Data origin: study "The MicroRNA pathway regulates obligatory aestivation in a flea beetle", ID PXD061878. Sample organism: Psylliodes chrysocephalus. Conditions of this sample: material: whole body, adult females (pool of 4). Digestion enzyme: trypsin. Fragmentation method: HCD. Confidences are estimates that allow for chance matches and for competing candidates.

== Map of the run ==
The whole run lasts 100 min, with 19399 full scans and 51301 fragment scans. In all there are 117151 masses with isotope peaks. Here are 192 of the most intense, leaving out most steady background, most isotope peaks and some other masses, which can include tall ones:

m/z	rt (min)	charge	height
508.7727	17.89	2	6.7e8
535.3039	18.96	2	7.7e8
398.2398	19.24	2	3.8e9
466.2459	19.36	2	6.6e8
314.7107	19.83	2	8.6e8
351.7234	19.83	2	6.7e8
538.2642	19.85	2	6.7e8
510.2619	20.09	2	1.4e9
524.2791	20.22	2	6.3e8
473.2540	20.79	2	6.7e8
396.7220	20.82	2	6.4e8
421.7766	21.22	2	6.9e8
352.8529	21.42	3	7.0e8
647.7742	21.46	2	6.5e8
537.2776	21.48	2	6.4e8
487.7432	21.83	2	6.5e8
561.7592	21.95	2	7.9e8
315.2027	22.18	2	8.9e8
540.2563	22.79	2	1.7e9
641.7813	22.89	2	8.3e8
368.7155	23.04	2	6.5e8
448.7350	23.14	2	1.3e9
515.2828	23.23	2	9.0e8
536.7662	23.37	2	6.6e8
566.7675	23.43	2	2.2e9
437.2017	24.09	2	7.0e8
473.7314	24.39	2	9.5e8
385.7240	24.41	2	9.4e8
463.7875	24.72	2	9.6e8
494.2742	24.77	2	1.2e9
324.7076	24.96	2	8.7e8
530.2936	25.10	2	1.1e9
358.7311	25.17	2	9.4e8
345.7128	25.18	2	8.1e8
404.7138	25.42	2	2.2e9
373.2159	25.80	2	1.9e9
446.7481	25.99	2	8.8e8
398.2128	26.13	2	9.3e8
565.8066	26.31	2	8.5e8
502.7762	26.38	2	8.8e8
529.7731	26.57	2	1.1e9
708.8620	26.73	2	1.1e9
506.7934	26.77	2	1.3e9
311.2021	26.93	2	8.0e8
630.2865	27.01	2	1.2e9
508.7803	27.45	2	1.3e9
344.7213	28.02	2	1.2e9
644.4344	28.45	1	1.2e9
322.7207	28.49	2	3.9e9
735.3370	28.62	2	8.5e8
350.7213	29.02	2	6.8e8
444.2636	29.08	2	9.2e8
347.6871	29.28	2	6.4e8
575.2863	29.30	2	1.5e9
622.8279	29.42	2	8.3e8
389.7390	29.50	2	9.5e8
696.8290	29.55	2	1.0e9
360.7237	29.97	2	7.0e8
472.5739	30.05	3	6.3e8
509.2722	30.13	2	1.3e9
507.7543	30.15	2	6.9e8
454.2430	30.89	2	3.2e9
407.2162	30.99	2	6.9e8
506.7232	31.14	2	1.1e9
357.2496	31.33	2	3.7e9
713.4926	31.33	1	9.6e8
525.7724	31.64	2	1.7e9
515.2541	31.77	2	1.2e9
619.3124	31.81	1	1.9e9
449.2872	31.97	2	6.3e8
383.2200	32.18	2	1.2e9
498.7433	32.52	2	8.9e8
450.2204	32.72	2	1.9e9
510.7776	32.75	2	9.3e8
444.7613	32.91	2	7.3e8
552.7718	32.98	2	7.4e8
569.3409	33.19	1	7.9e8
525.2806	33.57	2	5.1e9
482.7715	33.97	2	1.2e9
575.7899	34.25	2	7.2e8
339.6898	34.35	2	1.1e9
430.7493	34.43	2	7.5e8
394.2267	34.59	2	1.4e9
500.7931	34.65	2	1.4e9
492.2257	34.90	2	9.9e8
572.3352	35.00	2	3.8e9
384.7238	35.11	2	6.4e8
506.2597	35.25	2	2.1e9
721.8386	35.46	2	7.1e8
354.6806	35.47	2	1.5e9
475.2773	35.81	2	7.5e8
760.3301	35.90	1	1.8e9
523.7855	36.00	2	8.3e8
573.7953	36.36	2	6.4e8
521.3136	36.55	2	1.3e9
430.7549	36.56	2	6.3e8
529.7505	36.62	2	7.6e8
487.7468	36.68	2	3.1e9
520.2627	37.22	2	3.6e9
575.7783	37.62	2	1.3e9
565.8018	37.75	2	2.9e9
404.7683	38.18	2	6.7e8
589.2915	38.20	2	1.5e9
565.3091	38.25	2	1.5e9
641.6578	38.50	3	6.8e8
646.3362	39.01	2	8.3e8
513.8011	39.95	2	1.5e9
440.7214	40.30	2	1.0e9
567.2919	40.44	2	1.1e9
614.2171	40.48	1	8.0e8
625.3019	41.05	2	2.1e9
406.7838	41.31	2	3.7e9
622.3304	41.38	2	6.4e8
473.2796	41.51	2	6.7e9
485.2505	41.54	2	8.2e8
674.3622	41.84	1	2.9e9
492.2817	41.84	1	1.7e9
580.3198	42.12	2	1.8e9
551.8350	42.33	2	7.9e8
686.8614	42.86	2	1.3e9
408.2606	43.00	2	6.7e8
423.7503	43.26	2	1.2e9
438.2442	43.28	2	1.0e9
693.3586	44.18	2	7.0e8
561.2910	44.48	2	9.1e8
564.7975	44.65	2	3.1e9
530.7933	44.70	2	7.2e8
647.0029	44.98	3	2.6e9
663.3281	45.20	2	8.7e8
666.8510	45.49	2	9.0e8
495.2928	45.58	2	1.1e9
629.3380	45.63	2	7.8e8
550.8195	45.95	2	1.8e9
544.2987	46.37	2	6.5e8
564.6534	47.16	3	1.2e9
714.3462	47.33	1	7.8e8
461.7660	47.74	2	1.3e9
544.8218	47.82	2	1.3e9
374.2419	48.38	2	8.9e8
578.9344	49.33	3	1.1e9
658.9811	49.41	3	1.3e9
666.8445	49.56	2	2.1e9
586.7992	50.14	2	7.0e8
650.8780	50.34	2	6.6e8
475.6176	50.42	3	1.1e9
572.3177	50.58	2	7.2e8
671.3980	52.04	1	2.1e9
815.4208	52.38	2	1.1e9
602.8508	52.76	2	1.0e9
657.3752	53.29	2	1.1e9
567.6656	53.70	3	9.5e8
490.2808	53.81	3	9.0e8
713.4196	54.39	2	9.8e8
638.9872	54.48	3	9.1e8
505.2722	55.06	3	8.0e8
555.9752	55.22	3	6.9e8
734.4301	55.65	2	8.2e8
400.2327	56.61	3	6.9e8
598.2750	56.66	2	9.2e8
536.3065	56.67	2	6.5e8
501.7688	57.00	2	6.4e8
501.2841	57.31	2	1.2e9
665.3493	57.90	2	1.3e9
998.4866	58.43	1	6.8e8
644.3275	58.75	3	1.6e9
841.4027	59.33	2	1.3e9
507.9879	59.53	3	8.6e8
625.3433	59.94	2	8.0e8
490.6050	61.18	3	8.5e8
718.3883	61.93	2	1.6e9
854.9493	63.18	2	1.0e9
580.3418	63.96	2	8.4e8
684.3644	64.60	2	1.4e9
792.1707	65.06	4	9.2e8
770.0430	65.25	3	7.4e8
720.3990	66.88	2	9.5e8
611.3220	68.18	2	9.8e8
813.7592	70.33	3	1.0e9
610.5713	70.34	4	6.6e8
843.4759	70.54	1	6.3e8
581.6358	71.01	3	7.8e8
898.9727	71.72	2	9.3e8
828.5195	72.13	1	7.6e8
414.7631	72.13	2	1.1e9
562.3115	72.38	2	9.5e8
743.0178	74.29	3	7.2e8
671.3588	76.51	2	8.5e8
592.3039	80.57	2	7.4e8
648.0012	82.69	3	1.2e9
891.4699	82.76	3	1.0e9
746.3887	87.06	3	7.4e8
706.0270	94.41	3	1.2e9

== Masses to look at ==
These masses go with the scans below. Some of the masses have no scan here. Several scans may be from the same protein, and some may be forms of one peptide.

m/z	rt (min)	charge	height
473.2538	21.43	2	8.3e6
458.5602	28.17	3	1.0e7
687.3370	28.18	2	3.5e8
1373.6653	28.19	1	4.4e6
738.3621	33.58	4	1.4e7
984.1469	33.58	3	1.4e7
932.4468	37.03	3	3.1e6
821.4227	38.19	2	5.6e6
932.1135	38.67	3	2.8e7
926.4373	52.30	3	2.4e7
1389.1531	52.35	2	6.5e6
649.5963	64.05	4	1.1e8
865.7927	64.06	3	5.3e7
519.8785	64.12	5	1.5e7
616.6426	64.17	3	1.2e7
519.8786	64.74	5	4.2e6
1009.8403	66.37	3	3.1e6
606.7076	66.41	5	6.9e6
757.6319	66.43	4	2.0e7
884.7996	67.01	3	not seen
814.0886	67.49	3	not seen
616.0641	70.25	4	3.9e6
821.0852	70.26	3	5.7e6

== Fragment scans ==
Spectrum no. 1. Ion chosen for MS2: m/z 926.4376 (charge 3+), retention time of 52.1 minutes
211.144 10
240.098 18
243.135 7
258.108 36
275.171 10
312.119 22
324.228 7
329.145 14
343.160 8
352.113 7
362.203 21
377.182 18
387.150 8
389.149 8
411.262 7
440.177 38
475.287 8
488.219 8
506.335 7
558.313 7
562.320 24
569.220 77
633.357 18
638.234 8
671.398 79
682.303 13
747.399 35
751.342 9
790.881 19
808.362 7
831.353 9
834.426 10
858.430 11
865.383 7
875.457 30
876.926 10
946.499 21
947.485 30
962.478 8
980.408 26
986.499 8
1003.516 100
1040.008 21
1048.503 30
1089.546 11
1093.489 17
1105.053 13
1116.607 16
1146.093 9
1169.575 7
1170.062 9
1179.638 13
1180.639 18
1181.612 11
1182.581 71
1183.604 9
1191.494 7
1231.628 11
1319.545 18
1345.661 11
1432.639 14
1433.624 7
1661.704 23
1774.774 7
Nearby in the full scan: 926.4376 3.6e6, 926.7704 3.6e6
Leading candidate: [Gln->pyro-Glu]-QAEQELGDAHEQLNDLGAQNASLSGAK [0.99]
Protein: Myosin heavy chain, muscle (PSYICH_LOCUS1747, A0A9P0CBR1)
Fragment matches:
* 275.17 = y3 +GAK
* 362.20 = y4 +S
* 475.29 = y5 +L
* 562.32 = y6 +S
* 633.36 = y7 +A
* 747.40 = y8 +N
* 875.46 = y9 +Q
* 946.50 = y10 +A
* 1003.52 = y11 +G
* 1116.61 = y12 +L
* 1231.63 = y13 +D
* 1345.66 = y14 +N
* 858.43 = y17++ +EQL
* 962.48 = y19++ +AH
* 1048.50 = y21++ +GD
* 1105.05 = y22++ +L
* 1169.58 = y23++ +E
* 312.12 = b3 +[Gln->pyro-Glu]-QAE
* 440.18 = b4 +Q
* 569.22 = b5 +E
* 682.30 = b6 +L
* 1191.49 = b11
* 1319.55 = b12 +Q
* 1432.64 = b13 +L
* 1661.70 = b15 +ND
* 831.35 = b15++
* 1774.77 = b16 +L
* 240.10 = internal-EQ-H2O
* 243.14 = internal-EL
* 258.11 = internal-EQ
* 329.15 = internal-AEQ
* 343.16 = internal-LND
* 387.15 = internal-EQE

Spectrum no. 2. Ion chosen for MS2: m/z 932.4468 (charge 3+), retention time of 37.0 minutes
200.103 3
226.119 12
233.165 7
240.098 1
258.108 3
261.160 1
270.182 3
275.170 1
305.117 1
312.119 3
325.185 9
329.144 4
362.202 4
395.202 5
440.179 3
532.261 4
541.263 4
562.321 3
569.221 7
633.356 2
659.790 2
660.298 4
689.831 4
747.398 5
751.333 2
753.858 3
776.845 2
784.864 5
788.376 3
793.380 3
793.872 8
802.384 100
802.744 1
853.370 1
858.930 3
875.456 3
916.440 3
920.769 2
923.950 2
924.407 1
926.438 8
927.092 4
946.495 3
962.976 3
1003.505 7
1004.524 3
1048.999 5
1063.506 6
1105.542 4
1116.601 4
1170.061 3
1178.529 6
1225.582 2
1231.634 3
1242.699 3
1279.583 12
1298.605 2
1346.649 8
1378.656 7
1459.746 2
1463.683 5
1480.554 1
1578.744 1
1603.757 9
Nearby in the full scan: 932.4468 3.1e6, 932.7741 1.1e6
Compared with scan 1, the neutral mass is about 18.03 Da heavier. The peaks in common include that scan's y6, y7, y8, y9, y10, y11, y12 and y13.
Leading candidate: QAEQELGDAHEQLN[Deamidated]DLGAQNASLSGAK [0.90]
Protein: Myosin heavy chain, muscle (PSYICH_LOCUS1747, A0A9P0CBR1)
Fragment matches:
* 275.17 = y3 +GAK
* 362.20 = y4 +S
* 562.32 = y6 +SL
* 633.36 = y7 +A
* 747.40 = y8 +N
* 875.46 = y9 +Q
* 946.50 = y10 +A
* 1003.51 = y11 +G
* 1116.60 = y12 +L
* 1231.63 = y13 +D
* 1346.65 = y14 +N[Deamidated]
* 1459.75 = y15 +L
* 858.93 = y17++ +EQ
* 962.98 = y19++ +AH
* 1049.00 = y21++ +GD
* 1105.54 = y22++ +L
* 1170.06 = y23++ +E
* 1298.61 = y25++ +EQ
* 200.10 = b2 +QA
* 329.14 = b3 +E
* 1225.58 = y24-NH3++
* 312.12 = b3-NH3
* 440.18 = b4-NH3
* 569.22 = b5-NH3
* 853.37 = b8-H2O
* 924.41 = b9-H2O
* 659.79 = b12-H2O++
* 926.44 = parent-H2O+++

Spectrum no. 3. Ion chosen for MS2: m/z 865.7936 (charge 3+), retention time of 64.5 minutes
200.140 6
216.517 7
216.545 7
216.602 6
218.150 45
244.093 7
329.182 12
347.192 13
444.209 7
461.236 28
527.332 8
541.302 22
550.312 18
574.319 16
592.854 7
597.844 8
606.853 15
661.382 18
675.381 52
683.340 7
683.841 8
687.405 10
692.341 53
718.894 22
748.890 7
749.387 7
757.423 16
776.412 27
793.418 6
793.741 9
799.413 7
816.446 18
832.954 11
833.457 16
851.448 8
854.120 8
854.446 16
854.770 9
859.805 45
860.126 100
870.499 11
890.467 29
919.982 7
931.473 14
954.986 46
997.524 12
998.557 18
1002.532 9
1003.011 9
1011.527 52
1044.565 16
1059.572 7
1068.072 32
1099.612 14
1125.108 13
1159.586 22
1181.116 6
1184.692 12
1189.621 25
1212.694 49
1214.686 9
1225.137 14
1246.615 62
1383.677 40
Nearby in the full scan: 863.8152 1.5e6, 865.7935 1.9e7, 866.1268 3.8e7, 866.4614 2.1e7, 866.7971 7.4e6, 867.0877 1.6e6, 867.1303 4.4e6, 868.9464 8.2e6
Leading candidate: RKLETELQTLHSDLDELLNEAK [0.99]
Protein: Myosin heavy chain, muscle (PSYICH_LOCUS1747, A0A9P0CBR1)
Fragment matches:
* 218.15 = y2 +AK
* 347.19 = y3 +E
* 461.24 = y4 +N
* 574.32 = y5 +L
* 687.41 = y6 +L
* 816.45 = y7 +E
* 931.47 = y8 +D
* 1044.57 = y9 +L
* 1159.59 = y10 +D
* 1246.62 = y11 +S
* 1383.68 = y12 +H
* 692.34 = y12++
* 748.89 = y13++ +L
* 799.41 = y14++ +T
* 919.98 = y16++ +LQ
* 527.33 = b4
* 757.42 = b6 +TE
* 870.50 = b7 +L
* 998.56 = b8 +Q
* 1099.61 = b9 +T
* 550.31 = b9++
* 1212.69 = b10 +L
* 606.85 = b10++
* 675.38 = b11++ +H
* 718.89 = b12++ +S
* 776.41 = b13++ +D
* 832.95 = b14++ +L
* 890.47 = b15++ +D
* 954.99 = b16++ +E
* 1011.53 = b17++ +L
* 1068.07 = b18++ +L
* 1125.11 = b19++ +N
* 1189.62 = b20++ +E
* 1225.14 = b21++ +A
* 200.14 = y2-H2O
* 329.18 = y3-H2O
* 444.21 = y4-NH3
* 683.34 = y12-H2O++
* 541.30 = b9-H2O++
* 597.84 = b10-H2O++
* 1002.53 = b17-H2O++
* 1003.01 = b17-NH3++
* 1059.57 = b18-NH3++
* 1181.12 = b20-NH3++
* 860.13 = parent-NH3+++
* 244.09 = internal-NE
* 683.84 = y12-H2O++ 13C
* 749.39 = y13++ 13C
* 833.46 = b14++ 13C

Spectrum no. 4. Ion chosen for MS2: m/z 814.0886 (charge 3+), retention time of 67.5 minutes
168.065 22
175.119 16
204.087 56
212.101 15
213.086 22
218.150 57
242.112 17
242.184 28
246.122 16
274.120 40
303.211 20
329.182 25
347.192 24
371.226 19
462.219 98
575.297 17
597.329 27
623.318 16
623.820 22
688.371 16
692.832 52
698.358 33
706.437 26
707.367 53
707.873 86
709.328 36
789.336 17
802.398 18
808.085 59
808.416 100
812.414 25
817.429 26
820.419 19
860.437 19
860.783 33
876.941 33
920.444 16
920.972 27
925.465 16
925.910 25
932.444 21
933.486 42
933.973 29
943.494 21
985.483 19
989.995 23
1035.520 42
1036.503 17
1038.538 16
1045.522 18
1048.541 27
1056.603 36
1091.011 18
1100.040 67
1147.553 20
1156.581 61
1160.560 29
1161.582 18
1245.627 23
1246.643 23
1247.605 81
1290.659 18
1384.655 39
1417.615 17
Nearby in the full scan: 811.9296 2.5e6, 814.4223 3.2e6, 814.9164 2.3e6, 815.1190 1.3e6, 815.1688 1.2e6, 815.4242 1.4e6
Leading candidate: KLETELQTLHSDLDELLN[Deamidated]EAK [0.99]
Protein: Myosin heavy chain, muscle (PSYICH_LOCUS1747, A0A9P0CBR1)
Fragment matches:
* 218.15 = y2 +AK
* 347.19 = y3 +E
* 462.22 = y4 +N[Deamidated]
* 575.30 = y5 +L
* 817.43 = y7 +EL
* 932.44 = y8 +D
* 1045.52 = y9 +L
* 1160.56 = y10 +D
* 1247.61 = y11 +S
* 1384.66 = y12 +H
* 692.83 = y12++
* 1035.52 = y18++
* 1100.04 = y19++ +E
* 1156.58 = y20++ +L
* 242.18 = b2 +KL
* 371.23 = b3 +E
* 943.49 = b8
* 1056.60 = b9 +L
* 597.33 = b10++ +H
* 698.36 = b12++ +SD
* 812.41 = b14++ +LD
* 876.94 = b15++ +E
* 933.49 = b16++ +L
* 1147.55 = b20++
* 329.18 = y3-H2O
* 1091.01 = y19-H2O++
* 1038.54 = b18-H2O++
* 808.09 = parent-H2O+++
* 808.42 = parent-NH3+++

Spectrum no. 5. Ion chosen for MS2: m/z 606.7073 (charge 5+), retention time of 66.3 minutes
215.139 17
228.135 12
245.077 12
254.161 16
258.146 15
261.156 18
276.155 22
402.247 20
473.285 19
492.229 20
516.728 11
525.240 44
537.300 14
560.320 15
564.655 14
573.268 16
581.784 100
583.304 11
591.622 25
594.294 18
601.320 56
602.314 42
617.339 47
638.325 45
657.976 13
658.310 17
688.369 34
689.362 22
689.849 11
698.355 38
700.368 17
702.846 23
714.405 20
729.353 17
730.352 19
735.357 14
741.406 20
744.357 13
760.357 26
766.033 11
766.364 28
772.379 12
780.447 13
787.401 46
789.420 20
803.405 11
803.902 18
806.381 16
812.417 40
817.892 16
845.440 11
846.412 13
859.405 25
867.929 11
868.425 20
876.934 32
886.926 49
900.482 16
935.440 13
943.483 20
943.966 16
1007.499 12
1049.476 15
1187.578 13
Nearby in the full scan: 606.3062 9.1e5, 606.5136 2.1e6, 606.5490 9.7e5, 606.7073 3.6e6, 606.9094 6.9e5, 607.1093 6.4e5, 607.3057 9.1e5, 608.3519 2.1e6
Leading candidate: KLETELQTLHSDLDELLNEAKN[Deamidated]SEEK via the M+2 peak [0.90]
Protein: Myosin heavy chain, muscle (PSYICH_LOCUS1747, A0A9P0CBR1)
Fragment matches:
* 276.16 = y2 +EK
* 492.23 = y4 +SE
* 735.36 = y6 +KN[Deamidated]
* 806.38 = y7 +A
* 935.44 = y8 +E
* 1049.48 = y9 +N
* 525.24 = y9++
* 581.78 = y10++ +L
* 638.33 = y11++ +L
* 702.85 = y12++ +E
* 760.36 = y13++ +D
* 657.98 = y17+++
* 729.35 = y19+++ +TL
* 601.32 = b5
* 714.41 = b6 +L
* 698.36 = b12++
* 812.42 = b14++ +LD
* 876.93 = b15++ +E
* 258.15 = y2-H2O
* 516.73 = y9-NH3++
* 573.27 = y10-NH3++
* 583.30 = b5-H2O
* 689.36 = b12-H2O++
* 689.85 = b12-NH3++
* 803.41 = b14-H2O++
* 803.90 = b14-NH3++
* 867.93 = b15-H2O++
* 868.43 = b15-NH3++
* 215.14 = internal-TL
* 228.14 = internal-LN
* 245.08 = internal-DE
* 658.31 = y17+++ 13C

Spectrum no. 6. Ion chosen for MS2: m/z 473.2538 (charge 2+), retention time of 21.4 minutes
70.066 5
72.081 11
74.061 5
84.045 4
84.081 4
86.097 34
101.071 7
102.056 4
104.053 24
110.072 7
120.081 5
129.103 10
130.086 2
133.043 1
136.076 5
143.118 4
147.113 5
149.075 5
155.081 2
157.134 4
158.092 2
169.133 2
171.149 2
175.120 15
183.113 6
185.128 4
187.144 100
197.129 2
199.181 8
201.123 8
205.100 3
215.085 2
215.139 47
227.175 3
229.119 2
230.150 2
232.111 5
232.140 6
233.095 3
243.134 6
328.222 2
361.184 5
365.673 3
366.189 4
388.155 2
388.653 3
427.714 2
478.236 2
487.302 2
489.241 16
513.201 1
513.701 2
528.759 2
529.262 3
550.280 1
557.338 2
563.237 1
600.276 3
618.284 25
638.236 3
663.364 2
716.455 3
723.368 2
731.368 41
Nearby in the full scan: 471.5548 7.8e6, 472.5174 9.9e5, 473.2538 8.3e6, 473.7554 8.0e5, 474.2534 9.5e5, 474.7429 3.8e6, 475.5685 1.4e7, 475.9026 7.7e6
Leading candidate: TLLEQADR [0.99]
Protein: Myosin heavy chain, muscle (PSYICH_LOCUS1747, A0A9P0CBR1)
Fragment matches:
* 175.12 = y1 +R
* 361.18 = y3 +AD
* 489.24 = y4 +Q
* 618.28 = y5 +E
* 731.37 = y6 +L
* 366.19 = y6++
* 215.14 = b2 +TL
* 328.22 = b3 +L
* 158.09 = y1-NH3
* 600.28 = y5-H2O
* 197.13 = b2-H2O
* 74.06 = a1
* 187.14 = a2
* 199.18 = internal-LL-CO
* 227.18 = internal-LL
* 243.13 = internal-LE
* 84.05 = E-H2O immonium
* 86.10 = L/I immonium
* 101.07 = Q immonium
* 102.06 = E immonium

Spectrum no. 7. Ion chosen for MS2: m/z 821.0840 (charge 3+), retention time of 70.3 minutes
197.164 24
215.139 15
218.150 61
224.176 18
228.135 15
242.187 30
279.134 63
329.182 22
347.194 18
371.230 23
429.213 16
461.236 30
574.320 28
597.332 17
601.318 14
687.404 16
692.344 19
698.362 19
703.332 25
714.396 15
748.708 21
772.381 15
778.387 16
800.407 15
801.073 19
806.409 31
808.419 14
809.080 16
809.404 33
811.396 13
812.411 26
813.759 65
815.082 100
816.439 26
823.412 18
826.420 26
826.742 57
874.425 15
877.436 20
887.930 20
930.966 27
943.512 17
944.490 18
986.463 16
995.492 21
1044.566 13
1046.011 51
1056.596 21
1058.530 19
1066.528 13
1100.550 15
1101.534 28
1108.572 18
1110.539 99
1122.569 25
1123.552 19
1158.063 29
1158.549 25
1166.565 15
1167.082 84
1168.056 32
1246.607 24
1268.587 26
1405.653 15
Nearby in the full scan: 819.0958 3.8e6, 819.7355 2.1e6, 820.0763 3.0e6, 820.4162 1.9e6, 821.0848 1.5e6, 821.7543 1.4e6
Against scan 4, the neutral mass is about 20.99 Da heavier. The peaks in common include that scan's b3, b8, b9, b10++, b12++, b14++, y2 and y3. Shifted by that mass, divided by the ion's charge: that scan's b20++ to 1158.06, y9 to 1066.53, y11 to 1268.59, y12 to 1405.65, y12++ to 703.33.
Leading candidate: KLETELQTLHSDLDELLNEAK + a sodium ion in place of a proton (+21.982 Da) (site open) [0.90]
Protein: Myosin heavy chain, muscle (PSYICH_LOCUS1747, A0A9P0CBR1)
Fragment matches:
* 218.15 = y2 +AK
* 347.19 = y3 +E
* 461.24 = y4 +N
* 574.32 = y5 +L
* 687.40 = y6 +L
* 1066.53 = y9 +LDE[Cation:Na]
* 1268.59 = y11 +SD
* 1405.65 = y12 +H
* 703.33 = y12++
* 874.43 = y15++ +QTL
* 930.97 = y16++ +L
* 995.49 = y17++ +E
* 1046.01 = y18++ +T
* 1110.54 = y19++ +E
* 1167.08 = y20++ +L
* 778.39 = y20+++
* 242.19 = b2 +KL
* 371.23 = b3 +E
* 601.32 = b5 +TE
* 714.40 = b6 +L
* 943.51 = b8 +QT
* 1056.60 = b9 +L
* 597.33 = b10++ +H
* 698.36 = b12++ +SD
* 812.41 = b14++ +LD
* 887.93 = b15++ +E[Cation:Na]
* 1122.57 = b19++
* 1158.06 = b20++ +A
* 329.18 = y3-H2O
* 1101.53 = y19-H2O++
* 1158.55 = y20-NH3++
* 224.18 = b2-H2O
* 815.08 = parent-H2O+++
* 215.14 = internal-TL
* 228.14 = internal-LN

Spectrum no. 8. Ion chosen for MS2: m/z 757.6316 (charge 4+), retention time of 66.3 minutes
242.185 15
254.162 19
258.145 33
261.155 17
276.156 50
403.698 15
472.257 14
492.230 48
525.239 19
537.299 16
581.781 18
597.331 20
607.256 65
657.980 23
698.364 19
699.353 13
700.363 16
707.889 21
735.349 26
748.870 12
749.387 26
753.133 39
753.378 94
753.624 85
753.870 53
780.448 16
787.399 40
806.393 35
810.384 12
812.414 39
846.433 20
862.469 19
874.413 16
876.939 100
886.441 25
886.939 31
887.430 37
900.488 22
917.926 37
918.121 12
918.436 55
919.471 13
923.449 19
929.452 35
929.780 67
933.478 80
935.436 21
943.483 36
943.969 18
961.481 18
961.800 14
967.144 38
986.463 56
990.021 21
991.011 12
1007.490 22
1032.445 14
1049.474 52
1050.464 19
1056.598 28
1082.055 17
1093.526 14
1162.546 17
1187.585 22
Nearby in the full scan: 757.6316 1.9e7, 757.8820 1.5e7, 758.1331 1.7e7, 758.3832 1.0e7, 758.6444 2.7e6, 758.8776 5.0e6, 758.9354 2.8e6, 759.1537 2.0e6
Compared with scan 4, the neutral mass is about 587.25 Da heavier. The peaks in common include that scan's b2, b9, b10++, b12++, b14++, b15++ and b16++. Moved by the same mass, divided by the ion's charge: that scan's y4 to 1049.47 (y9 here), y5 to 1162.55 (y10 here), y12++ to 986.46 (y17++ here).
Leading candidate: KLETELQTLHSDLDELLNEAKN[Deamidated]SEEK [0.99]
Protein: Myosin heavy chain, muscle (PSYICH_LOCUS1747, A0A9P0CBR1)
Fragment matches:
* 276.16 = y2 +EK
* 492.23 = y4 +SE
* 607.26 = y5 +N[Deamidated]
* 735.35 = y6 +K
* 806.39 = y7 +A
* 403.70 = y7++
* 935.44 = y8 +E
* 1049.47 = y9 +N
* 525.24 = y9++
* 1162.55 = y10 +L
* 581.78 = y10++
* 874.41 = y15++
* 917.93 = y16++ +S
* 986.46 = y17++ +H
* 657.98 = y17+++
* 1093.53 = y19++ +TL
* 886.44 = y23+++
* 929.45 = y24+++ +E
* 967.14 = y25+++ +L
* 242.19 = b2 +KL
* 472.26 = b8++
* 1056.60 = b9 +L
* 597.33 = b10++ +H
* 698.36 = b12++ +SD
* 812.41 = b14++ +LD
* 876.94 = b15++ +E
* 933.48 = b16++ +L
* 990.02 = b17++ +L
* 918.12 = b24+++
* 258.15 = y2-H2O
* 1032.45 = y9-NH3
* 753.13 = parent-H2O++++
* 753.38 = parent-NH3++++
* 753.62 = parent-NH3++++ 13C
* 753.87 = parent-NH3++++ 13C2
* 929.78 = y24+++ 13C

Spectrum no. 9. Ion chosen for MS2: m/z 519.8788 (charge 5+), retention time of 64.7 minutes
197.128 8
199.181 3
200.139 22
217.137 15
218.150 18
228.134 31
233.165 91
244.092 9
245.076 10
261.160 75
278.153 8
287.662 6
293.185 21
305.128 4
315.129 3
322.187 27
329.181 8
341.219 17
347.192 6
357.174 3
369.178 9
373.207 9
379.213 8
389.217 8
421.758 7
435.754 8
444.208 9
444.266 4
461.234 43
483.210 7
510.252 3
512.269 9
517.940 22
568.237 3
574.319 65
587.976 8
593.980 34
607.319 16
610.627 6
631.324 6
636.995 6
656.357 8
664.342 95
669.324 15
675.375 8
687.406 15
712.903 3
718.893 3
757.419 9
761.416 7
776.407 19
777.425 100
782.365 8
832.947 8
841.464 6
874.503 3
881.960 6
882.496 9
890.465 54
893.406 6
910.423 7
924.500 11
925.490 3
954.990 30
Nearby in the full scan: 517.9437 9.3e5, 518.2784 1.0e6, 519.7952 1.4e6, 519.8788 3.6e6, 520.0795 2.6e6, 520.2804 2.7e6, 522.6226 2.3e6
The same neutral mass as scan 3, at another charge and at about the same time. Shared peaks include scan 3's b14++, b15++, b16++, y2, y3, y4, y5 and y6.
Leading candidate: RKLETELQTLHSDLDELLNEAK [0.99]
Protein: Myosin heavy chain, muscle (PSYICH_LOCUS1747, A0A9P0CBR1)
Fragment matches:
* 218.15 = y2 +AK
* 347.19 = y3 +E
* 461.23 = y4 +N
* 574.32 = y5 +L
* 287.66 = y5++
* 687.41 = y6 +L
* 757.42 = b6
* 379.21 = b6++
* 435.75 = b7++ +L
* 675.38 = b11++
* 718.89 = b12++ +S
* 776.41 = b13++ +D
* 517.94 = b13+++
* 832.95 = b14++ +L
* 890.47 = b15++ +D
* 593.98 = b15+++
* 954.99 = b16++ +E
* 637.00 = b16+++
* 200.14 = y2-H2O
* 329.18 = y3-H2O
* 444.21 = y4-NH3
* 881.96 = b15-NH3++
* 315.13 = internal-NEA
* 341.22 = internal-LLN
* 357.17 = internal-LNE

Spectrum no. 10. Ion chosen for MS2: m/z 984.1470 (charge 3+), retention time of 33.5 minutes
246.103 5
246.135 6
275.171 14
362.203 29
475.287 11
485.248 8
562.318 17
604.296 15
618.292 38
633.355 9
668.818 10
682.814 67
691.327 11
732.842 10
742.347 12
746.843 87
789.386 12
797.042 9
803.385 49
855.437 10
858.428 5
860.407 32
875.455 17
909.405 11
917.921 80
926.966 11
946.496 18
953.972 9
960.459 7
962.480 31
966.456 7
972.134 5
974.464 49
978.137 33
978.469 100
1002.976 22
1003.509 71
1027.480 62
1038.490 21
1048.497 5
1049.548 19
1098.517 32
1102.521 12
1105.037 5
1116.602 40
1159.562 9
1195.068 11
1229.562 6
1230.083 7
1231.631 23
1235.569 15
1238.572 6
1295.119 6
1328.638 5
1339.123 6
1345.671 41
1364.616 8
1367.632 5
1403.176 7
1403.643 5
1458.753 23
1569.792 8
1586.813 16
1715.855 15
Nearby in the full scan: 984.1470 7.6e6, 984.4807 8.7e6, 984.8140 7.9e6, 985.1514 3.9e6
Against scan 2, this peptide measures about 155.10 Da heavier. Recurring here: scan 2's y4, y6, y7, y9, y10, y11, y12 and y13.
Leading candidate: RQAEQELGDAHEQLNDLGAQNASLSGAK [0.99]
Protein: Myosin heavy chain, muscle (PSYICH_LOCUS1747, A0A9P0CBR1)
Fragment matches:
* 275.17 = y3 +GAK
* 362.20 = y4 +S
* 475.29 = y5 +L
* 562.32 = y6 +S
* 633.36 = y7 +A
* 875.46 = y9 +QN
* 946.50 = y10 +A
* 1003.51 = y11 +G
* 1116.60 = y12 +L
* 1231.63 = y13 +D
* 1345.67 = y14 +N
* 1458.75 = y15 +L
* 1586.81 = y16 +Q
* 1715.86 = y17 +E
* 858.43 = y17++
* 926.97 = y18++ +H
* 962.48 = y19++ +A
* 1048.50 = y21++ +GD
* 1105.04 = y22++ +L
* 485.25 = b4
* 742.35 = b6 +QE
* 855.44 = b7 +L
* 1027.48 = b9 +GD
* 1098.52 = b10 +A
* 1235.57 = b11 +H
* 618.29 = b11++
* 1364.62 = b12 +E
* 682.81 = b12++
* 746.84 = b13++ +Q
* 803.39 = b14++ +L
* 860.41 = b15++ +N
* 917.92 = b16++ +D
* 974.46 = b17++ +L
* 1002.98 = b18++ +G
* 1038.49 = b19++ +A
* 1102.52 = b20++ +Q
* 1195.07 = b22++ +NA
* 1238.57 = b23++ +S
* 1295.12 = b24++ +L
* 1328.64 = y14-NH3
* 1569.79 = y16-NH3
* 953.97 = y19-NH3++
* 909.41 = b16-NH3++
* 1229.56 = b23-H2O++
* 978.14 = parent-H2O+++
* 978.47 = parent-NH3+++

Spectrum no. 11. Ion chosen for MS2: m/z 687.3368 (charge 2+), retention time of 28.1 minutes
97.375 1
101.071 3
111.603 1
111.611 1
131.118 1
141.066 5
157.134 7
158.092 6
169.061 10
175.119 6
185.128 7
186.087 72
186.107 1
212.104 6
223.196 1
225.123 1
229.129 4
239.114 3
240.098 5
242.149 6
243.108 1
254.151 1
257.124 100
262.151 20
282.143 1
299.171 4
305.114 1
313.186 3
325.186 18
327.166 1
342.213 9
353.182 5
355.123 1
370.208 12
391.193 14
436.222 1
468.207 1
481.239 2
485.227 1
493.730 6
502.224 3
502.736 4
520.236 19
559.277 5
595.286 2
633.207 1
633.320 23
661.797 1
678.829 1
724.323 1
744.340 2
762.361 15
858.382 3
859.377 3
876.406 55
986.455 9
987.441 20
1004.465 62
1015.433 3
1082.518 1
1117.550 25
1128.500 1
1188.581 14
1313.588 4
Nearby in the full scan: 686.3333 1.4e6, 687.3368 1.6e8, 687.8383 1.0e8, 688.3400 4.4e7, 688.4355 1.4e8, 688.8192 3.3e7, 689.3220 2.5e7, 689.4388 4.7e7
Leading candidate: ANALQNELEESR [0.99]
Protein: Myosin heavy chain, muscle (PSYICH_LOCUS1747, A0A9P0CBR1)
Fragment matches:
* 175.12 = y1 +R
* 262.15 = y2 +S
* 391.19 = y3 +E
* 520.24 = y4 +E
* 633.32 = y5 +L
* 762.36 = y6 +E
* 876.41 = y7 +N
* 1004.47 = y8 +Q
* 502.74 = y8++
* 1117.55 = y9 +L
* 559.28 = y9++
* 1188.58 = y10 +A
* 186.09 = b2 +AN
* 257.12 = b3 +A
* 370.21 = b4 +L
* 502.22 = y4-H2O
* 859.38 = y7-NH3
* 986.46 = y8-H2O
* 987.44 = y8-NH3
* 493.73 = y8-H2O++
* 169.06 = b2-NH3
* 239.11 = b3-H2O
* 240.10 = b3-NH3
* 353.18 = b4-NH3
* 481.24 = b5-NH3
* 595.29 = b6-NH3
* 724.32 = b7-NH3
* 158.09 = a2
* 229.13 = a3
* 342.21 = a4
* 678.83 = parent-NH3++
* 157.13 = internal-AL-CO
* 185.13 = internal-AL
* 242.15 = internal-LQ
* 243.11 = internal-QN
* 299.17 = internal-NAL
* 313.19 = internal-ALQ
* 101.07 = Q immonium

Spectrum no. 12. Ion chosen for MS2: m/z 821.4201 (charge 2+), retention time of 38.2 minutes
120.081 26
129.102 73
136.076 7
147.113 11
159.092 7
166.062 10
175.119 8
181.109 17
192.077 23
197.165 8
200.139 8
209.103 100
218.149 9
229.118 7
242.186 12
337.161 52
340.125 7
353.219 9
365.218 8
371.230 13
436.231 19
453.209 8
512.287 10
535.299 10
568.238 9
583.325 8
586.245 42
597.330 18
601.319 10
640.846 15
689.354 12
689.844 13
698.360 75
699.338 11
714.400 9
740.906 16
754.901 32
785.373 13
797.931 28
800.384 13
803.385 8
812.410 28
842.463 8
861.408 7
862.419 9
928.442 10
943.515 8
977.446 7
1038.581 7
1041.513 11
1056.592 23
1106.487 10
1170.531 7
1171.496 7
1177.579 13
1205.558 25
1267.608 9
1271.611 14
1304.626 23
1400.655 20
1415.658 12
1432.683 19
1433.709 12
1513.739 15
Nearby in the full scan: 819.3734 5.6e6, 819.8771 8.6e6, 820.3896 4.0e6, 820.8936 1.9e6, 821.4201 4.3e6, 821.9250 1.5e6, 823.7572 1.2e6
Compared with scan 4, this peptide measures about 798.42 Da lighter. The peaks in common include scan 4's b2, b3, b8, b9, b10++ and b12++. Shifted by that mass: scan 4's y12 to 586.25 (y5 here).
Leading candidate: KLETELQTLHSDLD [0.99]
Protein: Myosin heavy chain, muscle (PSYICH_LOCUS1747, A0A9P0CBR1)
Fragment matches:
* 586.25 = y5
* 699.34 = y6 +L
* 800.38 = y7 +T
* 928.44 = y8 +Q
* 1041.51 = y9 +L
* 1271.61 = y11 +TE
* 1400.66 = y12 +E
* 1513.74 = y13 +L
* 242.19 = b2 +KL
* 371.23 = b3 +E
* 601.32 = b5 +TE
* 714.40 = b6 +L
* 842.46 = b7 +Q
* 943.52 = b8 +T
* 1056.59 = b9 +L
* 597.33 = b10++ +H
* 640.85 = b11++ +S
* 698.36 = b12++ +D
* 754.90 = b13++ +L
* 229.12 = y2-H2O
* 568.24 = y5-H2O
* 353.22 = b3-H2O
* 1038.58 = b9-H2O
* 689.35 = b12-H2O++
* 689.84 = b12-NH3++
* 812.41 = parent-H2O++
* 340.13 = internal-HSD
* 453.21 = internal-LHSD

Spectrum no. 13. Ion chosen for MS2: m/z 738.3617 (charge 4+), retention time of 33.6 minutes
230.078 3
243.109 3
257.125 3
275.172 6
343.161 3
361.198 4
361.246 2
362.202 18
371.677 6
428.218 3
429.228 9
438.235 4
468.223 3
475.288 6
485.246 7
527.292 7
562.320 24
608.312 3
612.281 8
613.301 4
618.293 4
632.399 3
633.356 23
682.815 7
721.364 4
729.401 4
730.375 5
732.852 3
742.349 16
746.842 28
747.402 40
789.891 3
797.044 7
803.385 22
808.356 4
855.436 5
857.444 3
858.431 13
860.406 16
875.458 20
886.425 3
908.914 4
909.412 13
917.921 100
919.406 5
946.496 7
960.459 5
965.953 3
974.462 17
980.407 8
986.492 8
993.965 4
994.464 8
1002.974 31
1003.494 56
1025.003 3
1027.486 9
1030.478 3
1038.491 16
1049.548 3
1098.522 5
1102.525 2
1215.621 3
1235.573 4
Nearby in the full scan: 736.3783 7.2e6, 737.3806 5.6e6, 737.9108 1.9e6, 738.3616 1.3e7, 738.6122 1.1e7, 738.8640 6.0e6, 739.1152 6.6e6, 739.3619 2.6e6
The same neutral mass as scan 10, in a different charge state and at about the same time. Shared peaks include scan 10's y3, y4, y5, y6, y7, y9, y10 and y17++.
Leading candidate: RQAEQELGDAHEQLNDLGAQNASLSGAK [0.99]
Protein: Myosin heavy chain, muscle (PSYICH_LOCUS1747, A0A9P0CBR1)
Fragment matches:
* 275.17 = y3 +GAK
* 362.20 = y4 +S
* 475.29 = y5 +L
* 562.32 = y6 +S
* 633.36 = y7 +A
* 747.40 = y8 +N
* 875.46 = y9 +Q
* 438.24 = y9++
* 946.50 = y10 +A
* 858.43 = y17++
* 485.25 = b4
* 613.30 = b5 +Q
* 742.35 = b6 +E
* 371.68 = b6++
* 855.44 = b7 +L
* 428.22 = b7++
* 1027.49 = b9 +GD
* 1098.52 = b10 +A
* 1235.57 = b11 +H
* 618.29 = b11++
* 682.82 = b12++ +E
* 746.84 = b13++ +Q
* 803.39 = b14++ +L
* 860.41 = b15++ +N
* 917.92 = b16++ +D
* 612.28 = b16+++
* 974.46 = b17++ +L
* 1002.97 = b18++ +G
* 1038.49 = b19++ +A
* 1102.53 = b20++ +Q
* 797.04 = b22+++ +NA
* 730.38 = y8-NH3
* 857.44 = y9-H2O
* 429.23 = y9-H2O++
* 986.49 = y11-NH3
* 721.36 = y15-NH3++
* 468.22 = b4-NH3
* 908.91 = b16-H2O++
* 909.41 = b16-NH3++
* 965.95 = b17-NH3++
* 993.97 = b18-H2O++
* 994.46 = b18-NH3++
* 230.08 = internal-ND
* 243.11 = internal-QN
* 257.13 = internal-GAQ
* 343.16 = internal-LND

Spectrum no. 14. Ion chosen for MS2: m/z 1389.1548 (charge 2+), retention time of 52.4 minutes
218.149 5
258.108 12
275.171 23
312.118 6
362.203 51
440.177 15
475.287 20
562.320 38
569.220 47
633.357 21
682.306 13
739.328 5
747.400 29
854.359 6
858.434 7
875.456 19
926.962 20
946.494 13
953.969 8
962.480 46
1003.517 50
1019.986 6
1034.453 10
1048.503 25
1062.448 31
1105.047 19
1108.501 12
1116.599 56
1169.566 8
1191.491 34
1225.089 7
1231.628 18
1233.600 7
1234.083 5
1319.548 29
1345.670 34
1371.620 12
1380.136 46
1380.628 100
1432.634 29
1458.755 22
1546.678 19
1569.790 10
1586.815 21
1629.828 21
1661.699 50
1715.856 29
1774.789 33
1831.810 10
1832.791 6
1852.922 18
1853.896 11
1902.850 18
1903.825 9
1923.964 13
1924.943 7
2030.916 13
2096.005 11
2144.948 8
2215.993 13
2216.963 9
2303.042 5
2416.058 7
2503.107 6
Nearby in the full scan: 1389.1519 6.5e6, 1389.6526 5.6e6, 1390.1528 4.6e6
The same neutral mass as scan 1, at another charge and at about the same time. Shared peaks include scan 1's y12, y13, y14, y17++, y19++, y21++, y22++ and y23++.
Leading candidate: [Gln->pyro-Glu]-QAEQELGDAHEQLNDLGAQNASLSGAK [0.99]
Protein: Myosin heavy chain, muscle (PSYICH_LOCUS1747, A0A9P0CBR1)
Fragment matches:
* 218.15 = y2 +AK
* 275.17 = y3 +G
* 362.20 = y4 +S
* 475.29 = y5 +L
* 562.32 = y6 +S
* 633.36 = y7 +A
* 747.40 = y8 +N
* 875.46 = y9 +Q
* 946.49 = y10 +A
* 1003.52 = y11 +G
* 1116.60 = y12 +L
* 1231.63 = y13 +D
* 1345.67 = y14 +N
* 1458.76 = y15 +L
* 1586.82 = y16 +Q
* 1715.86 = y17 +E
* 858.43 = y17++
* 1852.92 = y18 +H
* 926.96 = y18++
* 1923.96 = y19 +A
* 962.48 = y19++
* 1019.99 = y20++ +D
* 2096.01 = y21 +G
* 1048.50 = y21++
* 1105.05 = y22++ +L
* 1169.57 = y23++ +E
* 1233.60 = y24++ +Q
* 312.12 = b3 +[Gln->pyro-Glu]-QAE
* 440.18 = b4 +Q
* 569.22 = b5 +E
* 682.31 = b6 +L
* 739.33 = b7 +G
* 854.36 = b8 +D
* 1062.45 = b10 +AH
* 1191.49 = b11 +E
* 1319.55 = b12 +Q
* 1432.63 = b13 +L
* 1546.68 = b14 +N
* 1661.70 = b15 +D
* 1774.79 = b16 +L
* 1831.81 = b17 +G
* 1902.85 = b18 +A
* 2030.92 = b19 +Q
* 2144.95 = b20 +N
* 2215.99 = b21 +A
* 1108.50 = b21++
* 1569.79 = y16-NH3
* 953.97 = y19-NH3++
* 1225.09 = y24-NH3++
* 1034.45 = a10
* 1380.14 = parent-H2O++
* 1380.63 = parent-NH3++
* 258.11 = internal-EQ

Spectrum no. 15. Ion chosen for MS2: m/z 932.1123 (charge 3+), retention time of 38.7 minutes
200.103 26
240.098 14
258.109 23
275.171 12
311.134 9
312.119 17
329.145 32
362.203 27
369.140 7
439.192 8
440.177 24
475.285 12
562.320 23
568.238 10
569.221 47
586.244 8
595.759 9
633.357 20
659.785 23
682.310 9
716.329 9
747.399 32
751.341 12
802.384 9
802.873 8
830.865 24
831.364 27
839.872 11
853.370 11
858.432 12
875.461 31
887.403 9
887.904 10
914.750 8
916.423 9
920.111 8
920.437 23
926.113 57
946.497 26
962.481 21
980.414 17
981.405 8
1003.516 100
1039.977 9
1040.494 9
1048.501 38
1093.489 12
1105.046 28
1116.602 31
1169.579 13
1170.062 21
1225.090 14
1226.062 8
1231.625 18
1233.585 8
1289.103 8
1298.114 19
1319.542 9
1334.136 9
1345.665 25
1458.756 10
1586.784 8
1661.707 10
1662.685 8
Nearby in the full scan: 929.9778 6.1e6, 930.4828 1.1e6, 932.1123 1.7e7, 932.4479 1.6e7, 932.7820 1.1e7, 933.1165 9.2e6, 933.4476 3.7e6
Against scan 2, this peptide measures about 1.00 Da lighter. Shared peaks include scan 2's y6, y7, y8, y9, y10, y11, y12 and y13. Shifted by that mass, divided by the ion's charge: that scan's y14 to 1345.67, y15 to 1458.76, y17++ to 858.43, y19++ to 962.48, y21++ to 1048.50.
Leading candidate: QAEQELGDAHEQLNDLGAQNASLSGAK [0.99]
Protein: Myosin heavy chain, muscle (PSYICH_LOCUS1747, A0A9P0CBR1)
Fragment matches:
* 275.17 = y3 +GAK
* 362.20 = y4 +S
* 475.29 = y5 +L
* 562.32 = y6 +S
* 633.36 = y7 +A
* 747.40 = y8 +N
* 875.46 = y9 +Q
* 946.50 = y10 +A
* 1003.52 = y11 +G
* 1116.60 = y12 +L
* 1231.63 = y13 +D
* 1345.67 = y14 +N
* 1458.76 = y15 +L
* 858.43 = y17++ +EQ
* 962.48 = y19++ +AH
* 1048.50 = y21++ +GD
* 1105.05 = y22++ +L
* 1169.58 = y23++ +E
* 1233.59 = y24++ +Q
* 1298.11 = y25++ +E
* 200.10 = b2 +QA
* 329.15 = b3 +E
* 586.24 = b5 +QE
* 839.87 = b15++
* 1289.10 = b25++
* 1225.09 = y24-NH3++
* 311.13 = b3-H2O
* 312.12 = b3-NH3
* 439.19 = b4-H2O
* 440.18 = b4-NH3
* 568.24 = b5-H2O
* 569.22 = b5-NH3
* 682.31 = b6-NH3
* 853.37 = b8-H2O
* 595.76 = b11-H2O++
* 1319.54 = b12-NH3
* 659.79 = b12-H2O++
* 716.33 = b13-H2O++
* 1661.71 = b15-NH3
* 830.87 = b15-H2O++
* 831.36 = b15-NH3++
* 887.40 = b16-H2O++
* 887.90 = b16-NH3++
* 926.11 = parent-H2O+++
* 240.10 = internal-EQ-H2O
* 258.11 = internal-EQ

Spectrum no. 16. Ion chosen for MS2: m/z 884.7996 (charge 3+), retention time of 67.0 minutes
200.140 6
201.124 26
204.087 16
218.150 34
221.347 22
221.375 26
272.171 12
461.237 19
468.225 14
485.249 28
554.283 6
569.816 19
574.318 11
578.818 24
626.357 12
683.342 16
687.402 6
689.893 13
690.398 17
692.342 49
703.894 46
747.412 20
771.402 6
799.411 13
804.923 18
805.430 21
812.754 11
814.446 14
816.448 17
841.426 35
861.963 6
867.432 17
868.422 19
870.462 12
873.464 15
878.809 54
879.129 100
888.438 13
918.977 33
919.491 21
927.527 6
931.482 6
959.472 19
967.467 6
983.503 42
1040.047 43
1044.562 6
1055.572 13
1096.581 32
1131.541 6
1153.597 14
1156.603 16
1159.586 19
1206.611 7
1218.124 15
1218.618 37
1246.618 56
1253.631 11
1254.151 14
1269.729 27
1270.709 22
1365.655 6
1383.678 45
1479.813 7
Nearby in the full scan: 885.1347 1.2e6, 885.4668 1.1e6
Leading candidate: RK[Carbamidomethyl]LETELQTLHSDLDELLNEAK [0.20] or RKLETE[Carbamidomethyl]LQTLHSDLDELLNEAK [0.10] or RKLE[Carbamidomethyl]TELQTLHSDLDELLNEAK [0.10]
Protein: Myosin heavy chain, muscle (PSYICH_LOCUS1747, A0A9P0CBR1), if the peptide is right
Fragment matches (best match):
* 218.15 = y2 +AK
* 461.24 = y4 +NE
* 574.32 = y5 +L
* 687.40 = y6 +L
* 816.45 = y7 +E
* 931.48 = y8 +D
* 1044.56 = y9 +L
* 1159.59 = y10 +D
* 1246.62 = y11 +S
* 1383.68 = y12 +H
* 692.34 = y12++
* 799.41 = y14++ +TL
* 814.45 = b6
* 927.53 = b7 +L
* 1055.57 = b8 +Q
* 578.82 = b9++ +T
* 1269.73 = b10 +L
* 703.89 = b11++ +H
* 747.41 = b12++ +S
* 804.92 = b13++ +D
* 918.98 = b15++ +LD
* 983.50 = b16++ +E
* 1040.05 = b17++ +L
* 1096.58 = b18++ +L
* 1153.60 = b19++ +N
* 1218.12 = b20++ +E
* 1253.63 = b21++ +A
* 200.14 = y2-H2O
* 201.12 = y2-NH3
* 1365.66 = y12-H2O
* 683.34 = y12-H2O++
* 569.82 = b9-H2O++
* 626.36 = b10-H2O++
* 878.81 = parent-H2O+++
* 879.13 = parent-NH3+++
* 805.43 = b13++ 13C
* 1218.62 = b20++ 13C

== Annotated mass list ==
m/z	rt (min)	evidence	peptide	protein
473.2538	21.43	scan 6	TLLEQADR	Myosin heavy chain, muscle (A0A9P0CBR1)
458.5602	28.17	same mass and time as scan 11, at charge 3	ANALQNELEESR	Myosin heavy chain, muscle (A0A9P0CBR1)
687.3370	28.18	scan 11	ANALQNELEESR	Myosin heavy chain, muscle (A0A9P0CBR1)
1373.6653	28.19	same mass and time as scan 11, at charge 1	ANALQNELEESR	Myosin heavy chain, muscle (A0A9P0CBR1)
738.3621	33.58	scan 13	RQAEQELGDAHEQLNDLGAQNASLSGAK	Myosin heavy chain, muscle (A0A9P0CBR1)
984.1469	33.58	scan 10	RQAEQELGDAHEQLNDLGAQNASLSGAK	Myosin heavy chain, muscle (A0A9P0CBR1)
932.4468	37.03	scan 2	QAEQELGDAHEQLN[Deamidated]DLGAQNASLSGAK	Myosin heavy chain, muscle (A0A9P0CBR1)
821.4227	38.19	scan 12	KLETELQTLHSDLD	Myosin heavy chain, muscle (A0A9P0CBR1)
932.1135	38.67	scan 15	QAEQELGDAHEQLNDLGAQNASLSGAK	Myosin heavy chain, muscle (A0A9P0CBR1)
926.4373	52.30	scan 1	[Gln->pyro-Glu]-QAEQELGDAHEQLNDLGAQNASLSGAK	Myosin heavy chain, muscle (A0A9P0CBR1)
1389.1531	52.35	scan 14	[Gln->pyro-Glu]-QAEQELGDAHEQLNDLGAQNASLSGAK	Myosin heavy chain, muscle (A0A9P0CBR1)
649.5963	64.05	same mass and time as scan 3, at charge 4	RKLETELQTLHSDLDELLNEAK	Myosin heavy chain, muscle (A0A9P0CBR1)
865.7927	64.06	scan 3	RKLETELQTLHSDLDELLNEAK	Myosin heavy chain, muscle (A0A9P0CBR1)
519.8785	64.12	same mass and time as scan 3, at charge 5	RKLETELQTLHSDLDELLNEAK	Myosin heavy chain, muscle (A0A9P0CBR1)
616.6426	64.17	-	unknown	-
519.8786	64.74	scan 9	RKLETELQTLHSDLDELLNEAK	Myosin heavy chain, muscle (A0A9P0CBR1)
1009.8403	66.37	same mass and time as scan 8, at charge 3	KLETELQTLHSDLDELLNEAKN[Deamidated]SEEK	Myosin heavy chain, muscle (A0A9P0CBR1)
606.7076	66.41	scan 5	KLETELQTLHSDLDELLNEAKN[Deamidated]SEEK via the M+2 peak	Myosin heavy chain, muscle (A0A9P0CBR1)
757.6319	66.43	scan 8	KLETELQTLHSDLDELLNEAKN[Deamidated]SEEK	Myosin heavy chain, muscle (A0A9P0CBR1)
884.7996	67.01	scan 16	RK[Carbamidomethyl]LETELQTLHSDLDELLNEAK (only a guess)	Myosin heavy chain, muscle (A0A9P0CBR1), if the peptide is right
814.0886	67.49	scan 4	KLETELQTLHSDLDELLN[Deamidated]EAK	Myosin heavy chain, muscle (A0A9P0CBR1)
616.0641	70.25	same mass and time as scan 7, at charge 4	KLETELQTLHSDLDELLNEAK and a sodium ion in place of a proton (+21.982 Da), position not fixed by the fragments	Myosin heavy chain, muscle (A0A9P0CBR1)
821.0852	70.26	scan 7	KLETELQTLHSDLDELLNEAK + a sodium ion in place of a proton (+21.982 Da) (site open)	Myosin heavy chain, muscle (A0A9P0CBR1)

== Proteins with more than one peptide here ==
- Scans 1, 2, 3, 4, 5, 6, 7, 8, 9, 10, 11, 12, 13, 14 and 15: 8 peptides of Myosin heavy chain, muscle (PSYICH_LOCUS1747, A0A9P0CBR1). These scans cover residues 1675-1694 and 1697-1751 of its 1962 residues. Scan 16 may belong here too.